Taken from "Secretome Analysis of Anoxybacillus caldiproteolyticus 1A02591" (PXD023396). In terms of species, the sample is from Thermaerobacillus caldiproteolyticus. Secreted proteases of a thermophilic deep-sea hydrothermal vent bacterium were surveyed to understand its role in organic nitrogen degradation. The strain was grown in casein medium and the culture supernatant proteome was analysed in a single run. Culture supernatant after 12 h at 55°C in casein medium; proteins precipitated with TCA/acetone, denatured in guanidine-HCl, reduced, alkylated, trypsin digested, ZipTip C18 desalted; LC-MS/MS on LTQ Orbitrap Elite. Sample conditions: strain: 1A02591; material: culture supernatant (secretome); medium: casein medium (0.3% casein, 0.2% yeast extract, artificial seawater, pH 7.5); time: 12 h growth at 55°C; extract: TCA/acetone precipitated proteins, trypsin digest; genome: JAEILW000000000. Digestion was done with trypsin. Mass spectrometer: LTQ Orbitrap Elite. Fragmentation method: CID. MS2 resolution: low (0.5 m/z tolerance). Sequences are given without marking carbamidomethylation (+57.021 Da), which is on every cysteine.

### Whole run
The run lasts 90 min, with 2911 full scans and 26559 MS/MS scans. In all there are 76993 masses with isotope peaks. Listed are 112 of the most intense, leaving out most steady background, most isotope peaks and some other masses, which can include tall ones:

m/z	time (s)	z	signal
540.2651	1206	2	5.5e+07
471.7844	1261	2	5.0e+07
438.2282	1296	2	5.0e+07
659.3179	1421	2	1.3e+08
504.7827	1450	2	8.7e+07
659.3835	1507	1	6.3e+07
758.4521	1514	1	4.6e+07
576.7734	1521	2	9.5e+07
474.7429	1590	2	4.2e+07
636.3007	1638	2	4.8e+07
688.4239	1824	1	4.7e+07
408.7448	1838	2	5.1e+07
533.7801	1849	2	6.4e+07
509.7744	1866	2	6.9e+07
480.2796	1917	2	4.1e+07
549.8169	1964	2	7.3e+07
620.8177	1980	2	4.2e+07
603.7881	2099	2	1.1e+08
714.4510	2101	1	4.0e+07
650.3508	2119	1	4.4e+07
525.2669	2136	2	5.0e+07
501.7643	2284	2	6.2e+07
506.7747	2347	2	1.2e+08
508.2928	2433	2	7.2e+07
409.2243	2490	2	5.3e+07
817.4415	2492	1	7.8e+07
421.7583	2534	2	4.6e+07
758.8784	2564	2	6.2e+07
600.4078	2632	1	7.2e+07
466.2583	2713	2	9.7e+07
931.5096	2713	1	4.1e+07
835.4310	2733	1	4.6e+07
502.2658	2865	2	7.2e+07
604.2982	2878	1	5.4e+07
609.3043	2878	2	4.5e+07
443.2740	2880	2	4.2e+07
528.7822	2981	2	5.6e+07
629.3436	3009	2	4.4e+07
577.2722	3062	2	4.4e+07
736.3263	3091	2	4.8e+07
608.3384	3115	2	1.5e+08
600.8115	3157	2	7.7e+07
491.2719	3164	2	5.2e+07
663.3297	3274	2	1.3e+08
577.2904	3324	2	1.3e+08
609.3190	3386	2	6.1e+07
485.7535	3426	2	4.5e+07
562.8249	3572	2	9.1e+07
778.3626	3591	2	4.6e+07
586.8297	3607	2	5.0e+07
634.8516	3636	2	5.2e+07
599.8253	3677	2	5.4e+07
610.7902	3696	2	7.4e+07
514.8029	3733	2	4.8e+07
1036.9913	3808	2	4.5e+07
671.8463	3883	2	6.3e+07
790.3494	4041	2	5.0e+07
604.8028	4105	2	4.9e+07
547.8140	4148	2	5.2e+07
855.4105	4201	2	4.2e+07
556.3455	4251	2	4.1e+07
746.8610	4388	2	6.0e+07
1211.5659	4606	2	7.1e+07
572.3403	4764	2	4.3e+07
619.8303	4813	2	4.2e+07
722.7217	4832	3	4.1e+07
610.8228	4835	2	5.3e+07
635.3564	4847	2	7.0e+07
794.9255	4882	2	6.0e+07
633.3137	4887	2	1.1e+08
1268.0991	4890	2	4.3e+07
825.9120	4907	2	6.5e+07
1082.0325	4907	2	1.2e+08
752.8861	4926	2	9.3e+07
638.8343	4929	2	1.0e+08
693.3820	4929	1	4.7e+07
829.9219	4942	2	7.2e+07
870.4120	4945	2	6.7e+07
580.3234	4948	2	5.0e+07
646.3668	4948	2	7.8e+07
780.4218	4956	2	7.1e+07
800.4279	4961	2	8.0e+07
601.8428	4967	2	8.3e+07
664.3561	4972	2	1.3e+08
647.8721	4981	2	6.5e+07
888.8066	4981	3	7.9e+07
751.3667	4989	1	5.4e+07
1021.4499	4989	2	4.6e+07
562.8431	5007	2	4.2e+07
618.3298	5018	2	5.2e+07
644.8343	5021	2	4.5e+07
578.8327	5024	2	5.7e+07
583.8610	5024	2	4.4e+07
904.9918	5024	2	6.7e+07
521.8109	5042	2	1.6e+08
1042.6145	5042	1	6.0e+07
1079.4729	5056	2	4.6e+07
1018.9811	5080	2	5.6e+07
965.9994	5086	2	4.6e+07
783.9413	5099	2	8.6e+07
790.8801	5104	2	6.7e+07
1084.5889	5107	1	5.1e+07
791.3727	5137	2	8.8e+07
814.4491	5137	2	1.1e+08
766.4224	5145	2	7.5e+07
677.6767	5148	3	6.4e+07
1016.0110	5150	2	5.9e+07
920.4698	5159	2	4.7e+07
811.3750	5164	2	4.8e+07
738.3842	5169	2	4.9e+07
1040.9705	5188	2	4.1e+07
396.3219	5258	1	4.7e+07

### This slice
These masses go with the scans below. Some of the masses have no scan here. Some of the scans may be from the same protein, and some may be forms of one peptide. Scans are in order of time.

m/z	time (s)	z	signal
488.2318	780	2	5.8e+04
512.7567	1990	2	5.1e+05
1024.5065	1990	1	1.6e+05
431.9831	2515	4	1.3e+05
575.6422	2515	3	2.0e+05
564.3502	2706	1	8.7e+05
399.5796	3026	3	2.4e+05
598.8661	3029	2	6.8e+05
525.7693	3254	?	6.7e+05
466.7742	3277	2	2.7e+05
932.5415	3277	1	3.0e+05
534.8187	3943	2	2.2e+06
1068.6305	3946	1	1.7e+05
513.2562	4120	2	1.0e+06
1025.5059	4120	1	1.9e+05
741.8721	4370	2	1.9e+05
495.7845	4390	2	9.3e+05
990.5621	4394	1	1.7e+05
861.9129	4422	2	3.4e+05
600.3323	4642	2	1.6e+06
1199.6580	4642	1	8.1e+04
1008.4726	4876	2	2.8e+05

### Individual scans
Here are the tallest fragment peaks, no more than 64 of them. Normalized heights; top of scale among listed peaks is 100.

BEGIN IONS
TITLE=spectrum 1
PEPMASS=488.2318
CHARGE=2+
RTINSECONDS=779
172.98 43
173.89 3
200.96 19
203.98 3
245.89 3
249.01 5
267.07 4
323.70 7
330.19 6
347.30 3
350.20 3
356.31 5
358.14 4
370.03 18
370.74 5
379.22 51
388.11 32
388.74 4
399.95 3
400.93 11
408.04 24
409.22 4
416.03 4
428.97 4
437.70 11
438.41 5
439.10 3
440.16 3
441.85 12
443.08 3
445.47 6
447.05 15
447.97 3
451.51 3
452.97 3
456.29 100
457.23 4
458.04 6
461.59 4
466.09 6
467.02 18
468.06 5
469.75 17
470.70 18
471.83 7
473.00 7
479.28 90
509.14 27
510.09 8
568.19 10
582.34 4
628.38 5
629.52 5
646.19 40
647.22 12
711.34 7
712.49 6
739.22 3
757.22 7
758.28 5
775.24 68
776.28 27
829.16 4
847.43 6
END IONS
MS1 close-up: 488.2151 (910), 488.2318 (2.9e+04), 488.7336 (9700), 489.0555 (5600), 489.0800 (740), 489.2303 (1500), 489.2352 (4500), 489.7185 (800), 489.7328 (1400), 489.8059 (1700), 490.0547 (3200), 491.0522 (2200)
Candidates, best first:
1. TVEHTGM[Oxidation]GK - 99%
Protein: 2-dehydropantoate 2-reductase (HNR31_000864, A0A7V9Z4X4, Thermaerobacillus caldiproteolyticus)
What each peak is:
| m/z | ion |
|---|---|
| 172.98 | a2 |
| 200.96 | b2 |
| 203.98 | y2 |
| 330.19 | b3 |
| 379.22 | y7-H2O²⁺ |
| 388.11 | y7²⁺ |
| 408.04 | y4 |
| 409.22 | y4 iso1 |
| 437.70 | y8²⁺ |
| 439.10 | a4 |
| 467.02 | b4 |
| 468.06 | b4 iso1 |
| 479.28 | prec-H2O²⁺ |
| 509.14 | y5 |
| 510.09 | y5 iso1 |
| 568.19 | b5 |
| 646.19 | y6 |
| 647.22 | y6 iso1 |
| 757.22 | y7-H2O |
| 775.24 | y7 |
| 776.28 | y7 iso1 |
| 829.16 | b8 |

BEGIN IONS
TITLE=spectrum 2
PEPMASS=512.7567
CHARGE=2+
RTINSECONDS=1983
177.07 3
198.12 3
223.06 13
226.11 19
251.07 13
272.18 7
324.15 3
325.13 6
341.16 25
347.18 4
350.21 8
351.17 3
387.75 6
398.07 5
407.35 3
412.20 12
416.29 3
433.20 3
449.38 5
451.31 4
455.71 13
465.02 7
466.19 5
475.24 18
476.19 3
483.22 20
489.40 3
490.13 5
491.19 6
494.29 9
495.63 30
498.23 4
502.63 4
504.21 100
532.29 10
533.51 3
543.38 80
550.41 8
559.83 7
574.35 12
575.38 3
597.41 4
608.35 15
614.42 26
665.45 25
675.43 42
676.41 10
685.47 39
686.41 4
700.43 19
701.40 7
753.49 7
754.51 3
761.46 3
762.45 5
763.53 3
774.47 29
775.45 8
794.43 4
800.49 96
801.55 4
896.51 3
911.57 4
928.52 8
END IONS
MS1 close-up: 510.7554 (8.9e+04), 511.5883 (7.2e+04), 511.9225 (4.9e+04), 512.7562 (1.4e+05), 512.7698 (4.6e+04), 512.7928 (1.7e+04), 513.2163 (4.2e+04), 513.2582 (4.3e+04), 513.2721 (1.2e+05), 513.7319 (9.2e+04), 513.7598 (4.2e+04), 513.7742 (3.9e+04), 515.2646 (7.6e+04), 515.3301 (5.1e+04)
Candidates, best first:
1. SYVTVQDGR - 99%
Protein: Molybdopterin molybdenumtransferase (HNR31_001673, A0A7V9Z6C2, Thermaerobacillus caldiproteolyticus)
What each peak is:
| m/z | ion |
|---|---|
| 223.06 | a2 |
| 251.07 | b2 |
| 347.18 | y3 |
| 350.21 | b3 |
| 387.75 | y7²⁺ |
| 433.20 | b4-H2O |
| 451.31 | b4 |
| 475.24 | y4 |
| 476.19 | y4 iso1 |
| 504.21 | prec-H2O²⁺ |
| 532.29 | b5-H2O |
| 550.41 | b5 |
| 574.35 | y5 |
| 575.38 | y5 iso1 |
| 675.43 | y6 |
| 676.41 | y6 iso1 |
| 774.47 | y7 |

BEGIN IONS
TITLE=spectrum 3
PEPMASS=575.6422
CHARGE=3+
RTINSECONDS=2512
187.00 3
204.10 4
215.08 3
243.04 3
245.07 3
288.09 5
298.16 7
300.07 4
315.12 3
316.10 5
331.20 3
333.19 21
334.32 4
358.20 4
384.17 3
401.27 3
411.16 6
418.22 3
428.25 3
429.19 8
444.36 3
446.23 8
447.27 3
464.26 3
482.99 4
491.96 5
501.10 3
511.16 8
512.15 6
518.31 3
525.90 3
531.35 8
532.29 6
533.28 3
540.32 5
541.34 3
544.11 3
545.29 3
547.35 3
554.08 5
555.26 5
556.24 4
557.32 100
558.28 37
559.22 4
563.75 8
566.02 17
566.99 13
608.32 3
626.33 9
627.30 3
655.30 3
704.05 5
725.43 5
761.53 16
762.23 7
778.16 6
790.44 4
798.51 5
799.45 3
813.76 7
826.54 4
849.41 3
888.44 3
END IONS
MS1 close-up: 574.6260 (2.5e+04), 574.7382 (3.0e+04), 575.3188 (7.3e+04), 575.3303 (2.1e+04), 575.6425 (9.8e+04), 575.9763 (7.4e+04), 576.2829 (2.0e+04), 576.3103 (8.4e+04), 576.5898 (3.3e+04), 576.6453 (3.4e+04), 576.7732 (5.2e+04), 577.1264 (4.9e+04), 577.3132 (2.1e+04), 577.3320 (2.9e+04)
Candidates, best first:
1. VAMRPGSVTTVAHVN[Deamidated]GK - 98%
Protein: Molybdopterin molybdenumtransferase (HNR31_001673, A0A7V9Z6C2, Thermaerobacillus caldiproteolyticus)
What each peak is:
| m/z | ion |
|---|---|
| 204.10 | y2 |
| 418.22 | y4 |
| 557.32 | y11²⁺ |
| 626.33 | y6 |
| 627.30 | y6 iso1 |
| 725.43 | y7 |
| 761.53 | b15²⁺ |
| 798.51 | b8 |
| 826.54 | y8 |

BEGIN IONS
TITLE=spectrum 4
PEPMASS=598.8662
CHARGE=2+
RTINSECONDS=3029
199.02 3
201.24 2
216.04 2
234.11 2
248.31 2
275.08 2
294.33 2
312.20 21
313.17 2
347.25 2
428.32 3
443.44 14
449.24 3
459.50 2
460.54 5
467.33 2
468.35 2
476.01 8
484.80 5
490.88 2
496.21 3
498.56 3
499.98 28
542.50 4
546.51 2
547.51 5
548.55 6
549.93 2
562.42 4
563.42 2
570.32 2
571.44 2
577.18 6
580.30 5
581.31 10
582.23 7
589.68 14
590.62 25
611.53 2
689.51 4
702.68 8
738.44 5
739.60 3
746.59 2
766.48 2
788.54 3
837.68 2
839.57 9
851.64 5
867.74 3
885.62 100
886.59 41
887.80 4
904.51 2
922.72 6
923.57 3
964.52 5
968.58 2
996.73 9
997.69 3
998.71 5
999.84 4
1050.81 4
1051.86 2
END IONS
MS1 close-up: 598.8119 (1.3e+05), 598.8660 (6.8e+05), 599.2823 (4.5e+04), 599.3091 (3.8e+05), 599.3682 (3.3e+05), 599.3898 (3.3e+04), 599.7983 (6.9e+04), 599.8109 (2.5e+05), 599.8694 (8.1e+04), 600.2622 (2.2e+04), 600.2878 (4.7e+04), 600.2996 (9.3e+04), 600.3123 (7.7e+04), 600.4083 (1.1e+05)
Candidates, best first:
1. TPIPVTEAIKK - 99%
Protein: Molybdopterin molybdenumtransferase (HNR31_001673, A0A7V9Z6C2, Thermaerobacillus caldiproteolyticus)
What each peak is:
| m/z | ion |
|---|---|
| 294.33 | b3-H2O |
| 312.20 | b3 |
| 443.44 | y8²⁺ |
| 459.50 | y4 |
| 499.98 | y9²⁺ |
| 581.31 | a6 |
| 589.68 | prec-H2O²⁺ |
| 689.51 | y6 |
| 738.44 | b7 |
| 739.60 | b7 iso1 |
| 788.54 | y7 |
| 867.74 | y8-H2O |
| 885.62 | y8 |
| 886.59 | y8 iso1 |
| 922.72 | b9 |
| 923.57 | b9 iso1 |
| 998.71 | y9 |
| 1050.81 | b10 |
| 1051.86 | b10 iso1 |

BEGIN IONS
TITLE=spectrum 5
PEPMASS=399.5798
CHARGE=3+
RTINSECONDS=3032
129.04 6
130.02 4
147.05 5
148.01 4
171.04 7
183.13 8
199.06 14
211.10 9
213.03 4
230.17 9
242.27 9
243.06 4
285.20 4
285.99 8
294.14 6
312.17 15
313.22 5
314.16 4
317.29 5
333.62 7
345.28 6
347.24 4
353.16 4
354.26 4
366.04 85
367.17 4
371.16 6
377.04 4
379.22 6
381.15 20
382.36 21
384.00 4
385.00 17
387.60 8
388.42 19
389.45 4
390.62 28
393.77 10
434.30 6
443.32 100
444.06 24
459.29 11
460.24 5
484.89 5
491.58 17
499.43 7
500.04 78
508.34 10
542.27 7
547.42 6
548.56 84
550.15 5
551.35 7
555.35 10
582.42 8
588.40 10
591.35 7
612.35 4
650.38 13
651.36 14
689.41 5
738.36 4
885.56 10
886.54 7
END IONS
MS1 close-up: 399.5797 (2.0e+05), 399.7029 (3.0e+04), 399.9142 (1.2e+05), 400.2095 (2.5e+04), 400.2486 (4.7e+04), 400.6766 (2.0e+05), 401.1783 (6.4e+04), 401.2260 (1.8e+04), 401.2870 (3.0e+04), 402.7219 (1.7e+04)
The same neutral mass as scan 4, at another charge and at about the same time. The peaks in common include scan 4's b3, b7, y4, y6, y8, y8²⁺ and y9²⁺.
Candidates, best first:
1. TPIPVTEAIKK - 99%
Protein: Molybdopterin molybdenumtransferase (HNR31_001673, A0A7V9Z6C2, Thermaerobacillus caldiproteolyticus)
What each peak is:
| m/z | ion |
|---|---|
| 147.05 | y1 |
| 171.04 | a2 |
| 199.06 | b2 |
| 230.17 | y4²⁺ |
| 312.17 | b3 |
| 345.28 | y6²⁺ |
| 366.04 | y10³⁺ |
| 388.42 | y3 |
| 389.45 | y3 iso1 |
| 393.77 | prec-H2O³⁺ |
| 443.32 | y8²⁺ |
| 459.29 | y4 |
| 460.24 | y4 iso1 |
| 500.04 | y9²⁺ |
| 508.34 | b5 |
| 548.56 | y10²⁺ |
| 588.40 | y5 |
| 591.35 | b6-H2O |
| 689.41 | y6 |
| 738.36 | b7 |
| 885.56 | y8 |
| 886.54 | y8 iso1 |

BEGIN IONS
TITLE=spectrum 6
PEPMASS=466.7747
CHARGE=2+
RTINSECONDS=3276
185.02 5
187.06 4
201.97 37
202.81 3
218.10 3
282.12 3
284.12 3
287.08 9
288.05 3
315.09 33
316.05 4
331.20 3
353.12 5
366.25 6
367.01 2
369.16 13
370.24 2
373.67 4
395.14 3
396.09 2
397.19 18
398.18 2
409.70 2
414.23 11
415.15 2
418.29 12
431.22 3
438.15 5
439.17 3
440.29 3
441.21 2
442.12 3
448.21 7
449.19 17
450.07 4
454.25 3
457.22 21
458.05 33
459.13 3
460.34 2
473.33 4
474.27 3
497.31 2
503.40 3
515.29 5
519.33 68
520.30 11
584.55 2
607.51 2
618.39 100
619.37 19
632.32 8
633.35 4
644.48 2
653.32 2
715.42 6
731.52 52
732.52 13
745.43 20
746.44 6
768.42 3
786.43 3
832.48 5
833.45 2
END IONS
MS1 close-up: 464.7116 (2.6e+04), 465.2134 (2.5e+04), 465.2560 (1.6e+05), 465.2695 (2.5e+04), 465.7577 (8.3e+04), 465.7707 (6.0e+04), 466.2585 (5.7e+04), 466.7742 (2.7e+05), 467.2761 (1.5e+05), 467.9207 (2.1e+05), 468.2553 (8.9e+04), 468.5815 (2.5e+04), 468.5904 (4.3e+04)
Candidates, best first:
1. SNIVTSLAK - 99%
Protein: Molybdopterin molybdenumtransferase (HNR31_001673, A0A7V9Z6C2, Thermaerobacillus caldiproteolyticus)
What each peak is:
| m/z | ion |
|---|---|
| 185.02 | b2-NH3 |
| 201.97 | b2 |
| 218.10 | y2 |
| 287.08 | a3 |
| 315.09 | b3 |
| 331.20 | y3 |
| 397.19 | b4-NH3 |
| 398.18 | b4-NH3 iso1 |
| 414.23 | b4 |
| 415.15 | b4 iso1 |
| 418.29 | y4 |
| 458.05 | prec-H2O²⁺ |
| 497.31 | b5-H2O |
| 515.29 | b5 |
| 519.33 | y5 |
| 520.30 | y5 iso1 |
| 618.39 | y6 |
| 619.37 | y6 iso1 |
| 715.42 | b7 |
| 731.52 | y7 |
| 732.52 | y7 iso1 |
| 768.42 | b8-H2O |
| 786.43 | b8 |

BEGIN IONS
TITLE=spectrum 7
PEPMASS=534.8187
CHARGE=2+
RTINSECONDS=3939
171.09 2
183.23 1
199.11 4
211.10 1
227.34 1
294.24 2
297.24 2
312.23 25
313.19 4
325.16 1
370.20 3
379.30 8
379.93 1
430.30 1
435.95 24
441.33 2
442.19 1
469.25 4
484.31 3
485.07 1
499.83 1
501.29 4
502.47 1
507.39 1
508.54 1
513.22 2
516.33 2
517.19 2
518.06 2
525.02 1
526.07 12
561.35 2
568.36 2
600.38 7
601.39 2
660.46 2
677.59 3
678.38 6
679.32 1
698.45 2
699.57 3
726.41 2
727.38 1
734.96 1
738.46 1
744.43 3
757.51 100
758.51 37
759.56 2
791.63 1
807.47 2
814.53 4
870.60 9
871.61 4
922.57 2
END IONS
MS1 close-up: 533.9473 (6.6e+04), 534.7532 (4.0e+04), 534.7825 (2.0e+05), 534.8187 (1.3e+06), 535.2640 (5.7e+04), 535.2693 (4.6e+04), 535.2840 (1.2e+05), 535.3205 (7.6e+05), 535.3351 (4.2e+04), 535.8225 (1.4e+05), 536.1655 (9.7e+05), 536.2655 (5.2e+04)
Relative to scan 5, this peptide measures about 128.09 Da lighter. Shared peaks include scan 5's b2 and b3. Moved by the same mass, divided by the ion's charge: that scan's y6 to 561.35 (y5 here), y8 to 757.51 (y7 here), y8²⁺ to 379.30 (y7²⁺ here), y9²⁺ to 435.95 (y8²⁺ here), y10²⁺ to 484.31 (y9²⁺ here).
Candidates, best first:
1. TPIPVTEAIK - 99%
Protein: Molybdopterin molybdenumtransferase (HNR31_001673, A0A7V9Z6C2, Thermaerobacillus caldiproteolyticus)
What each peak is:
| m/z | ion |
|---|---|
| 199.11 | b2 |
| 294.24 | b3-H2O |
| 312.23 | b3 |
| 379.30 | y7²⁺ |
| 435.95 | y8²⁺ |
| 484.31 | y9²⁺ |
| 526.07 | prec-H2O²⁺ |
| 561.35 | y5 |
| 660.46 | y6 |
| 757.51 | y7 |
| 758.51 | y7 iso1 |
| 870.60 | y8 |
| 871.61 | y8 iso1 |

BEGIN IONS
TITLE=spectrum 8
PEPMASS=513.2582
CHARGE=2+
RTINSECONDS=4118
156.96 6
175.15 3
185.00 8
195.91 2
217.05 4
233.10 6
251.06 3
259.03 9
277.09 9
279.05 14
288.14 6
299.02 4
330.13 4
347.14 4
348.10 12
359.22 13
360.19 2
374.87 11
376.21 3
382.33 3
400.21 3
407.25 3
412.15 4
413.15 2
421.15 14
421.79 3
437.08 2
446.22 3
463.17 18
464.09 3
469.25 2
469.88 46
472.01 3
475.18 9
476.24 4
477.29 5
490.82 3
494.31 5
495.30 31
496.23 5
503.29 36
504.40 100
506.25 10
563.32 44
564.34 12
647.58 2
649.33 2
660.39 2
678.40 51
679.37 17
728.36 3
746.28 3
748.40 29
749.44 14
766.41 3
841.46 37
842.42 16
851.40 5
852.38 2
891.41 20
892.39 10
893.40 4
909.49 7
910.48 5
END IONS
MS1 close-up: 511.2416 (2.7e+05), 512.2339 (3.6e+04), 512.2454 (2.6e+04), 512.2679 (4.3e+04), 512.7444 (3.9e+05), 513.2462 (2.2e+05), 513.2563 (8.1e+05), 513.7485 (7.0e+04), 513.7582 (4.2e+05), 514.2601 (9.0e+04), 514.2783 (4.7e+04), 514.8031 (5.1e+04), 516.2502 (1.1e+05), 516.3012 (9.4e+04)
Candidates, best first:
1. SPYDGFAIR - 99%
Protein: Molybdopterin molybdenumtransferase (HNR31_001673, A0A7V9Z6C2, Thermaerobacillus caldiproteolyticus)
What each peak is:
| m/z | ion |
|---|---|
| 175.15 | y1 |
| 185.00 | b2 |
| 288.14 | y2 |
| 330.13 | b3-H2O |
| 348.10 | b3 |
| 359.22 | y3 |
| 360.19 | y3 iso1 |
| 421.15 | y7²⁺ |
| 463.17 | b4 |
| 464.09 | b4 iso1 |
| 469.88 | y8²⁺ |
| 504.40 | prec-H2O²⁺ |
| 506.25 | y4 |
| 563.32 | y5 |
| 564.34 | y5 iso1 |
| 649.33 | b6-H2O |
| 660.39 | y6-H2O |
| 678.40 | y6 |
| 679.37 | y6 iso1 |
| 841.46 | y7 |
| 842.42 | y7 iso1 |
| 851.40 | b8 |
| 852.38 | b8 iso1 |

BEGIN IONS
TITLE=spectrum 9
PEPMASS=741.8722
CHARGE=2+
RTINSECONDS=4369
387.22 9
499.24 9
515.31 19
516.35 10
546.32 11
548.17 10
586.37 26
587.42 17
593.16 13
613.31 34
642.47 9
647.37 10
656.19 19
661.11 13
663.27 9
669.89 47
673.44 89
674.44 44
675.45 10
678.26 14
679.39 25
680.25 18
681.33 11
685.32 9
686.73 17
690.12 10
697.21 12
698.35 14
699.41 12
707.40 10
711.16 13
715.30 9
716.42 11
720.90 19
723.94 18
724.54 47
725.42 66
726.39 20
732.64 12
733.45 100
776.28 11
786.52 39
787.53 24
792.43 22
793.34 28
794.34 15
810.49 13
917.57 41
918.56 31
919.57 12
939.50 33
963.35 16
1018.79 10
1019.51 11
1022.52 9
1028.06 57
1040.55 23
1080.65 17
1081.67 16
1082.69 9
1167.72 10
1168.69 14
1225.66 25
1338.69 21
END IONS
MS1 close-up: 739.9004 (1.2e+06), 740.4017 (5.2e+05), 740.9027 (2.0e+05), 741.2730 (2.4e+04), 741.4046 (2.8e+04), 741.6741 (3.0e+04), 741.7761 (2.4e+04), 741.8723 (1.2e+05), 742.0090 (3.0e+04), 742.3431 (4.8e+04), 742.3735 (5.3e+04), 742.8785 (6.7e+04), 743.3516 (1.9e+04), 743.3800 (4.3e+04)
Candidates, best first:
1. NSNSYMISAQVIR - 99%
Protein: Molybdopterin molybdenumtransferase (HNR31_001673, A0A7V9Z6C2, Thermaerobacillus caldiproteolyticus)
What each peak is:
| m/z | ion |
|---|---|
| 387.22 | y3 |
| 515.31 | y4 |
| 548.17 | b5-H2O |
| 586.37 | y5 |
| 673.44 | y6 |
| 674.44 | y6 iso1 |
| 697.21 | b6 |
| 786.52 | y7 |
| 787.53 | y7 iso1 |
| 792.43 | b7-H2O |
| 793.34 | b7-NH3 |
| 794.34 | b7-NH3 iso1 |
| 810.49 | b7 |
| 917.57 | y8 |
| 918.56 | y8 iso1 |
| 1080.65 | y9 |
| 1167.72 | y10 |

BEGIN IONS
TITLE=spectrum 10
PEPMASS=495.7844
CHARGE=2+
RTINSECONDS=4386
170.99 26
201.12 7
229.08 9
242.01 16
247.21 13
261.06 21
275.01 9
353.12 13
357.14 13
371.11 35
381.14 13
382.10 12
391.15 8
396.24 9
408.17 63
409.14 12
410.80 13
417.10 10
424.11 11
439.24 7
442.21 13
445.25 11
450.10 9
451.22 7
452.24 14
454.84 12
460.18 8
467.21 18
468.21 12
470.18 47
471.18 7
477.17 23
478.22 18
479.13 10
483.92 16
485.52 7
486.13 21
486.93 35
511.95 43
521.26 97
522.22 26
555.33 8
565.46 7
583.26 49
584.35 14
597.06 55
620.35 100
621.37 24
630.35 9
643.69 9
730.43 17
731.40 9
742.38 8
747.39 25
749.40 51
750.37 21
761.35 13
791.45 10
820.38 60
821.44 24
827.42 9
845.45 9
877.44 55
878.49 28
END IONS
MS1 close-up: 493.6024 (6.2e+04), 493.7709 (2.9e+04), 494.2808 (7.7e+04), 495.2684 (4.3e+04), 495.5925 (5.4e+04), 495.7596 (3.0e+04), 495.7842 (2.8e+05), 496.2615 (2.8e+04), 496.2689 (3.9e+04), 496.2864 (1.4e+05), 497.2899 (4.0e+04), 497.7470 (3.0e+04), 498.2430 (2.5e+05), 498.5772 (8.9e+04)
Candidates, best first:
1. LGAEVLFNK - 99%
Protein: Molybdopterin molybdenumtransferase (HNR31_001673, A0A7V9Z6C2, Thermaerobacillus caldiproteolyticus)
What each peak is:
| m/z | ion |
|---|---|
| 170.99 | b2 |
| 242.01 | b3 |
| 261.06 | y2 |
| 353.12 | b4-H2O |
| 371.11 | b4 |
| 391.15 | y3-NH3 |
| 408.17 | y3 |
| 409.14 | y3 iso1 |
| 410.80 | y7²⁺ |
| 439.24 | y8²⁺ |
| 442.21 | a5 |
| 452.24 | b5-H2O |
| 470.18 | b5 |
| 471.18 | b5 iso1 |
| 486.93 | prec-H2O²⁺ |
| 521.26 | y4 |
| 522.22 | y4 iso1 |
| 555.33 | a6 |
| 565.46 | b6-H2O |
| 583.26 | b6 |
| 584.35 | b6 iso1 |
| 620.35 | y5 |
| 621.37 | y5 iso1 |
| 730.43 | b7 |
| 731.40 | b7 iso1 |
| 749.40 | y6 |
| 750.37 | y6 iso1 |
| 820.38 | y7 |
| 821.44 | y7 iso1 |
| 877.44 | y8 |
| 878.49 | y8 iso1 |

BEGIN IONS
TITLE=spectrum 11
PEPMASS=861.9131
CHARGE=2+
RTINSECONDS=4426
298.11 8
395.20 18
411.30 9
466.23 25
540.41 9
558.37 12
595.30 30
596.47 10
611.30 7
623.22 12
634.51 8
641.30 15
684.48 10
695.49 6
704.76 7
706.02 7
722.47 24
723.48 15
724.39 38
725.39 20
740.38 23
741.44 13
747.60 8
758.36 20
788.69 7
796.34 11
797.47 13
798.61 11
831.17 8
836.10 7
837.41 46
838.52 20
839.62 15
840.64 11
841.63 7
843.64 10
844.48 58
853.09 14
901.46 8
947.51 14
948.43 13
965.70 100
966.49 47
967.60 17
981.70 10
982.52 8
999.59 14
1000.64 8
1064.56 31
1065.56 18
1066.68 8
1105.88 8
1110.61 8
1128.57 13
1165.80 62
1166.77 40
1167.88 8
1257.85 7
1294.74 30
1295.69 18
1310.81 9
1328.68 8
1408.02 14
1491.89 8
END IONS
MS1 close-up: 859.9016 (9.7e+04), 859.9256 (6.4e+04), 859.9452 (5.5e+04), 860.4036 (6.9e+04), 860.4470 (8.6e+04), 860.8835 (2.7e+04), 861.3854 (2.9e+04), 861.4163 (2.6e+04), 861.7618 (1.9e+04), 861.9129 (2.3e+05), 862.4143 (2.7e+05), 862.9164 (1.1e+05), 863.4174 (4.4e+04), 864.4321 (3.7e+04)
Candidates, best first:
1. EGEIETVQLEEAYGR - 99%
Protein: Molybdopterin molybdenumtransferase (HNR31_001673, A0A7V9Z6C2, Thermaerobacillus caldiproteolyticus)
What each peak is:
| m/z | ion |
|---|---|
| 298.11 | b3-H2O |
| 395.20 | y3 |
| 411.30 | b4-H2O |
| 466.23 | y4 |
| 558.37 | b5 |
| 595.30 | y5 |
| 596.47 | y5 iso1 |
| 641.30 | b6-H2O |
| 695.49 | y12-H2O²⁺ |
| 724.39 | y6 |
| 725.39 | y6 iso1 |
| 740.38 | b7-H2O |
| 741.44 | b7-H2O iso1 |
| 758.36 | b7 |
| 797.47 | y14²⁺ |
| 837.41 | y7 |
| 838.52 | y7 iso1 |
| 853.09 | prec-H2O²⁺ |
| 947.51 | y8-H2O |
| 965.70 | y8 |
| 999.59 | b9 |
| 1000.64 | b9 iso1 |
| 1064.56 | y9 |
| 1065.56 | y9 iso1 |
| 1110.61 | b10-H2O |
| 1128.57 | b10 |
| 1165.80 | y10 |
| 1166.77 | y10 iso1 |
| 1294.74 | y11 |
| 1295.69 | y11 iso1 |
| 1328.68 | b12 |
| 1491.89 | b13 |

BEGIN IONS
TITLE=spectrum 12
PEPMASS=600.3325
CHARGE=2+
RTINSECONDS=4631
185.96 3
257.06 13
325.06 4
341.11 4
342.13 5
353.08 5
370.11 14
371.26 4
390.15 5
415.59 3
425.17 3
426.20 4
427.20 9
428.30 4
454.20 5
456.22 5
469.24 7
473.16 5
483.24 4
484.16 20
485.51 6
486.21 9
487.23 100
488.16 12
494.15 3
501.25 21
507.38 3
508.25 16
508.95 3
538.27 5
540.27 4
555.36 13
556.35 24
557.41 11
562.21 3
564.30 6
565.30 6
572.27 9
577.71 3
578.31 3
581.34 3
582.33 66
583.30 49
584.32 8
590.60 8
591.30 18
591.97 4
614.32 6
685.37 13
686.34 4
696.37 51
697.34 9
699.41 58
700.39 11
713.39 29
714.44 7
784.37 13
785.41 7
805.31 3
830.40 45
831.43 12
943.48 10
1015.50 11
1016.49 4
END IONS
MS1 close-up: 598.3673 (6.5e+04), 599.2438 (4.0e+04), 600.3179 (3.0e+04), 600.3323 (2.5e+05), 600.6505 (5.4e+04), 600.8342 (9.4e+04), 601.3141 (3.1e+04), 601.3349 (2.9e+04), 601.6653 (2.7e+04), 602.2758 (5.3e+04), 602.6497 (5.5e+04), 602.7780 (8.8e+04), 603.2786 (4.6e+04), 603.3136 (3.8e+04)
Candidates, best first:
1. ANALMVLPGGTR - 99%
Protein: Molybdopterin molybdenumtransferase (HNR31_001673, A0A7V9Z6C2, Thermaerobacillus caldiproteolyticus)
What each peak is:
| m/z | ion |
|---|---|
| 185.96 | b2 |
| 257.06 | b3 |
| 342.13 | a4 |
| 353.08 | b4-NH3 |
| 370.11 | b4 |
| 371.26 | b4 iso1 |
| 390.15 | y4 |
| 469.24 | y5-H2O |
| 473.16 | a5 |
| 483.24 | b5-H2O |
| 484.16 | b5-NH3 |
| 487.23 | y5 |
| 488.16 | y5 iso1 |
| 501.25 | b5 |
| 508.25 | y10²⁺ |
| 572.27 | a6 |
| 582.33 | b6-H2O or y6-H2O |
| 591.30 | prec-H2O²⁺ |
| 685.37 | a7 |
| 696.37 | b7-NH3 |
| 697.34 | b7-NH3 iso1 |
| 699.41 | y7 |
| 700.39 | y7 iso1 |
| 713.39 | b7 |
| 714.44 | b7 iso1 |
| 830.40 | y8 |
| 831.43 | y8 iso1 |
| 943.48 | y9 |

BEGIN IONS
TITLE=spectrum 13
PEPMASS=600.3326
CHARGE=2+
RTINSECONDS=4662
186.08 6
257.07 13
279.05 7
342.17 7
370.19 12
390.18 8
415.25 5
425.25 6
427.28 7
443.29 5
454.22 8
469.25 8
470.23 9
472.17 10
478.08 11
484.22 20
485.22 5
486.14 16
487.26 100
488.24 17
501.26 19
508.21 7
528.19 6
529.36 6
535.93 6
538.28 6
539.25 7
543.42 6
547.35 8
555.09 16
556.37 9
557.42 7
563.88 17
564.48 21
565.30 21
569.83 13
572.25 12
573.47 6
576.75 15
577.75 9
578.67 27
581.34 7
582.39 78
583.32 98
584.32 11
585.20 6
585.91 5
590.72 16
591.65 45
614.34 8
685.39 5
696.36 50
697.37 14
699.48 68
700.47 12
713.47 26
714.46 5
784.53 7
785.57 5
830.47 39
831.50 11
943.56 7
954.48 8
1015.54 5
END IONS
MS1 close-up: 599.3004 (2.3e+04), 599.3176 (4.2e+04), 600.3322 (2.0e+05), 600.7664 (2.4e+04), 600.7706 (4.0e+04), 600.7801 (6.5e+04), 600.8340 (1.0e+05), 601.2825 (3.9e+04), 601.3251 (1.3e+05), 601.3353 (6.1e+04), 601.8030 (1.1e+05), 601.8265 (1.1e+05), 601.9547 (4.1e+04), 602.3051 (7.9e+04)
The same precursor as scan 12. Recurring here: scan 12's b4, b5, b7, y4, y5, y7, y8 and y9.
Candidates, best first:
1. ANALMVLPGGTR - 99%
Protein: Molybdopterin molybdenumtransferase (HNR31_001673, A0A7V9Z6C2, Thermaerobacillus caldiproteolyticus)
What each peak is:
| m/z | ion |
|---|---|
| 186.08 | b2 |
| 257.07 | b3 |
| 342.17 | a4 |
| 370.19 | b4 |
| 390.18 | y4 |
| 469.25 | y5-H2O |
| 470.23 | y5-NH3 |
| 484.22 | b5-NH3 |
| 485.22 | b5-NH3 iso1 |
| 487.26 | y5 |
| 488.24 | y5 iso1 |
| 501.26 | b5 |
| 582.39 | b6-H2O or y6-H2O |
| 583.32 | b6-NH3 or y6-NH3 |
| 591.65 | prec-H2O²⁺ |
| 685.39 | a7 |
| 696.36 | b7-NH3 |
| 697.37 | b7-NH3 iso1 |
| 699.48 | y7 |
| 700.47 | y7 iso1 |
| 713.47 | b7 |
| 714.46 | b7 iso1 |
| 830.47 | y8 |
| 831.50 | y8 iso1 |
| 943.56 | y9 |

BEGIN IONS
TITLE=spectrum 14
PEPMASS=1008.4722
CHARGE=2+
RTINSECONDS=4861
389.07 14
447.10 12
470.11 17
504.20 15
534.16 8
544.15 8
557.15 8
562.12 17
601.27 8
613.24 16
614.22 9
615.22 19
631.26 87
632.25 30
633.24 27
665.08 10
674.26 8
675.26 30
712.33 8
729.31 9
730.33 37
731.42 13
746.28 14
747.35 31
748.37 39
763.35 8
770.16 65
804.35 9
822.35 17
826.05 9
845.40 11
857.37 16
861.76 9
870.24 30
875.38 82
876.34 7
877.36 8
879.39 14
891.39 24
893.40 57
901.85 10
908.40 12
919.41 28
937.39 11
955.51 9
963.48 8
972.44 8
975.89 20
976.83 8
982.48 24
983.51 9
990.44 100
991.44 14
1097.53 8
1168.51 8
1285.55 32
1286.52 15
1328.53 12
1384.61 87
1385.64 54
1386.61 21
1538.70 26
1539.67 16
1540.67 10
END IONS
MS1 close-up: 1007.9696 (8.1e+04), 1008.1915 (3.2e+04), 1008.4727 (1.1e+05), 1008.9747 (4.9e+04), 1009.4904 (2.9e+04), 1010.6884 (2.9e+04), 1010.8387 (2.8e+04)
Candidates, best first:
1. YLAEPLCADHDVPPFDR picked at isotope +1 - 99%
Protein: Molybdopterin molybdenumtransferase (HNR31_001673, A0A7V9Z6C2, Thermaerobacillus caldiproteolyticus)
What each peak is:
| m/z | ion |
|---|---|
| 534.16 | y4 |
| 613.24 | y5-H2O |
| 631.26 | y5 |
| 632.25 | y5 iso1 |
| 712.33 | y6-H2O or y12-H2O²⁺ |
| 730.33 | y6 |
| 731.42 | y6 iso1 |
| 770.16 | y13²⁺ |
| 845.40 | y7 |
| 870.24 | y15²⁺ |
| 982.48 | y8 |
| 983.51 | y8 iso1 |
| 1097.53 | y9 |
| 1168.51 | y10 |
| 1285.55 | b11 |
| 1286.52 | b11 iso1 |
| 1328.53 | y11 |
| 1384.61 | b12 |
| 1385.64 | b12 iso1 |
| 1538.70 | y13 |
| 1539.67 | y13 iso1 |

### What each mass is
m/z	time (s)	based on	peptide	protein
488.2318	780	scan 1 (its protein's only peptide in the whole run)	TVEHTGM[Oxidation]GK	2-dehydropantoate 2-reductase (A0A7V9Z4X4) (rests on one peptide)
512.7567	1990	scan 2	SYVTVQDGR	Molybdopterin molybdenumtransferase (A0A7V9Z6C2)
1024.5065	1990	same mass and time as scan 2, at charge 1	SYVTVQDGR	Molybdopterin molybdenumtransferase (A0A7V9Z6C2)
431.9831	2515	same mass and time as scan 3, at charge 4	VAMRPGSVTTVAHVN[Deamidated]GK	Molybdopterin molybdenumtransferase (A0A7V9Z6C2)
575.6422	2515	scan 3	VAMRPGSVTTVAHVN[Deamidated]GK	Molybdopterin molybdenumtransferase (A0A7V9Z6C2)
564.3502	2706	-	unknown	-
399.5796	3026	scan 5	TPIPVTEAIKK	Molybdopterin molybdenumtransferase (A0A7V9Z6C2)
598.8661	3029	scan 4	TPIPVTEAIKK	Molybdopterin molybdenumtransferase (A0A7V9Z6C2)
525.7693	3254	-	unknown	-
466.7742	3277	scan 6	SNIVTSLAK	Molybdopterin molybdenumtransferase (A0A7V9Z6C2)
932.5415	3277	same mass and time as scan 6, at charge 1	SNIVTSLAK	Molybdopterin molybdenumtransferase (A0A7V9Z6C2)
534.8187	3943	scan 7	TPIPVTEAIK	Molybdopterin molybdenumtransferase (A0A7V9Z6C2)
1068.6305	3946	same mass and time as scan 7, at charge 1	TPIPVTEAIK	Molybdopterin molybdenumtransferase (A0A7V9Z6C2)
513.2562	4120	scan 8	SPYDGFAIR	Molybdopterin molybdenumtransferase (A0A7V9Z6C2)
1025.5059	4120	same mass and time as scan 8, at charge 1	SPYDGFAIR	Molybdopterin molybdenumtransferase (A0A7V9Z6C2)
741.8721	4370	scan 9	NSNSYMISAQVIR	Molybdopterin molybdenumtransferase (A0A7V9Z6C2)
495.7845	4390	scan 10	LGAEVLFNK	Molybdopterin molybdenumtransferase (A0A7V9Z6C2)
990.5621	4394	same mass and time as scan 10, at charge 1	LGAEVLFNK	Molybdopterin molybdenumtransferase (A0A7V9Z6C2)
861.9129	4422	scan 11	EGEIETVQLEEAYGR	Molybdopterin molybdenumtransferase (A0A7V9Z6C2)
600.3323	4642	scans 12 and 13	ANALMVLPGGTR	Molybdopterin molybdenumtransferase (A0A7V9Z6C2)
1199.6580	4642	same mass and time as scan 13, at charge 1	ANALMVLPGGTR	Molybdopterin molybdenumtransferase (A0A7V9Z6C2)
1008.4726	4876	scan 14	YLAEPLCADHDVPPFDR picked at isotope +1	Molybdopterin molybdenumtransferase (A0A7V9Z6C2)

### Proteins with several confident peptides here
- Scans 2, 3, 4, 5, 6, 7, 8, 9, 10, 11, 12, 13 and 14: 11 peptides of Molybdopterin molybdenumtransferase (HNR31_001673, A0A7V9Z6C2, Thermaerobacillus caldiproteolyticus). These scans cover residues 6-16, 23-63, 211-223, 276-301, 359-367 and 378-398 of its 419 residues.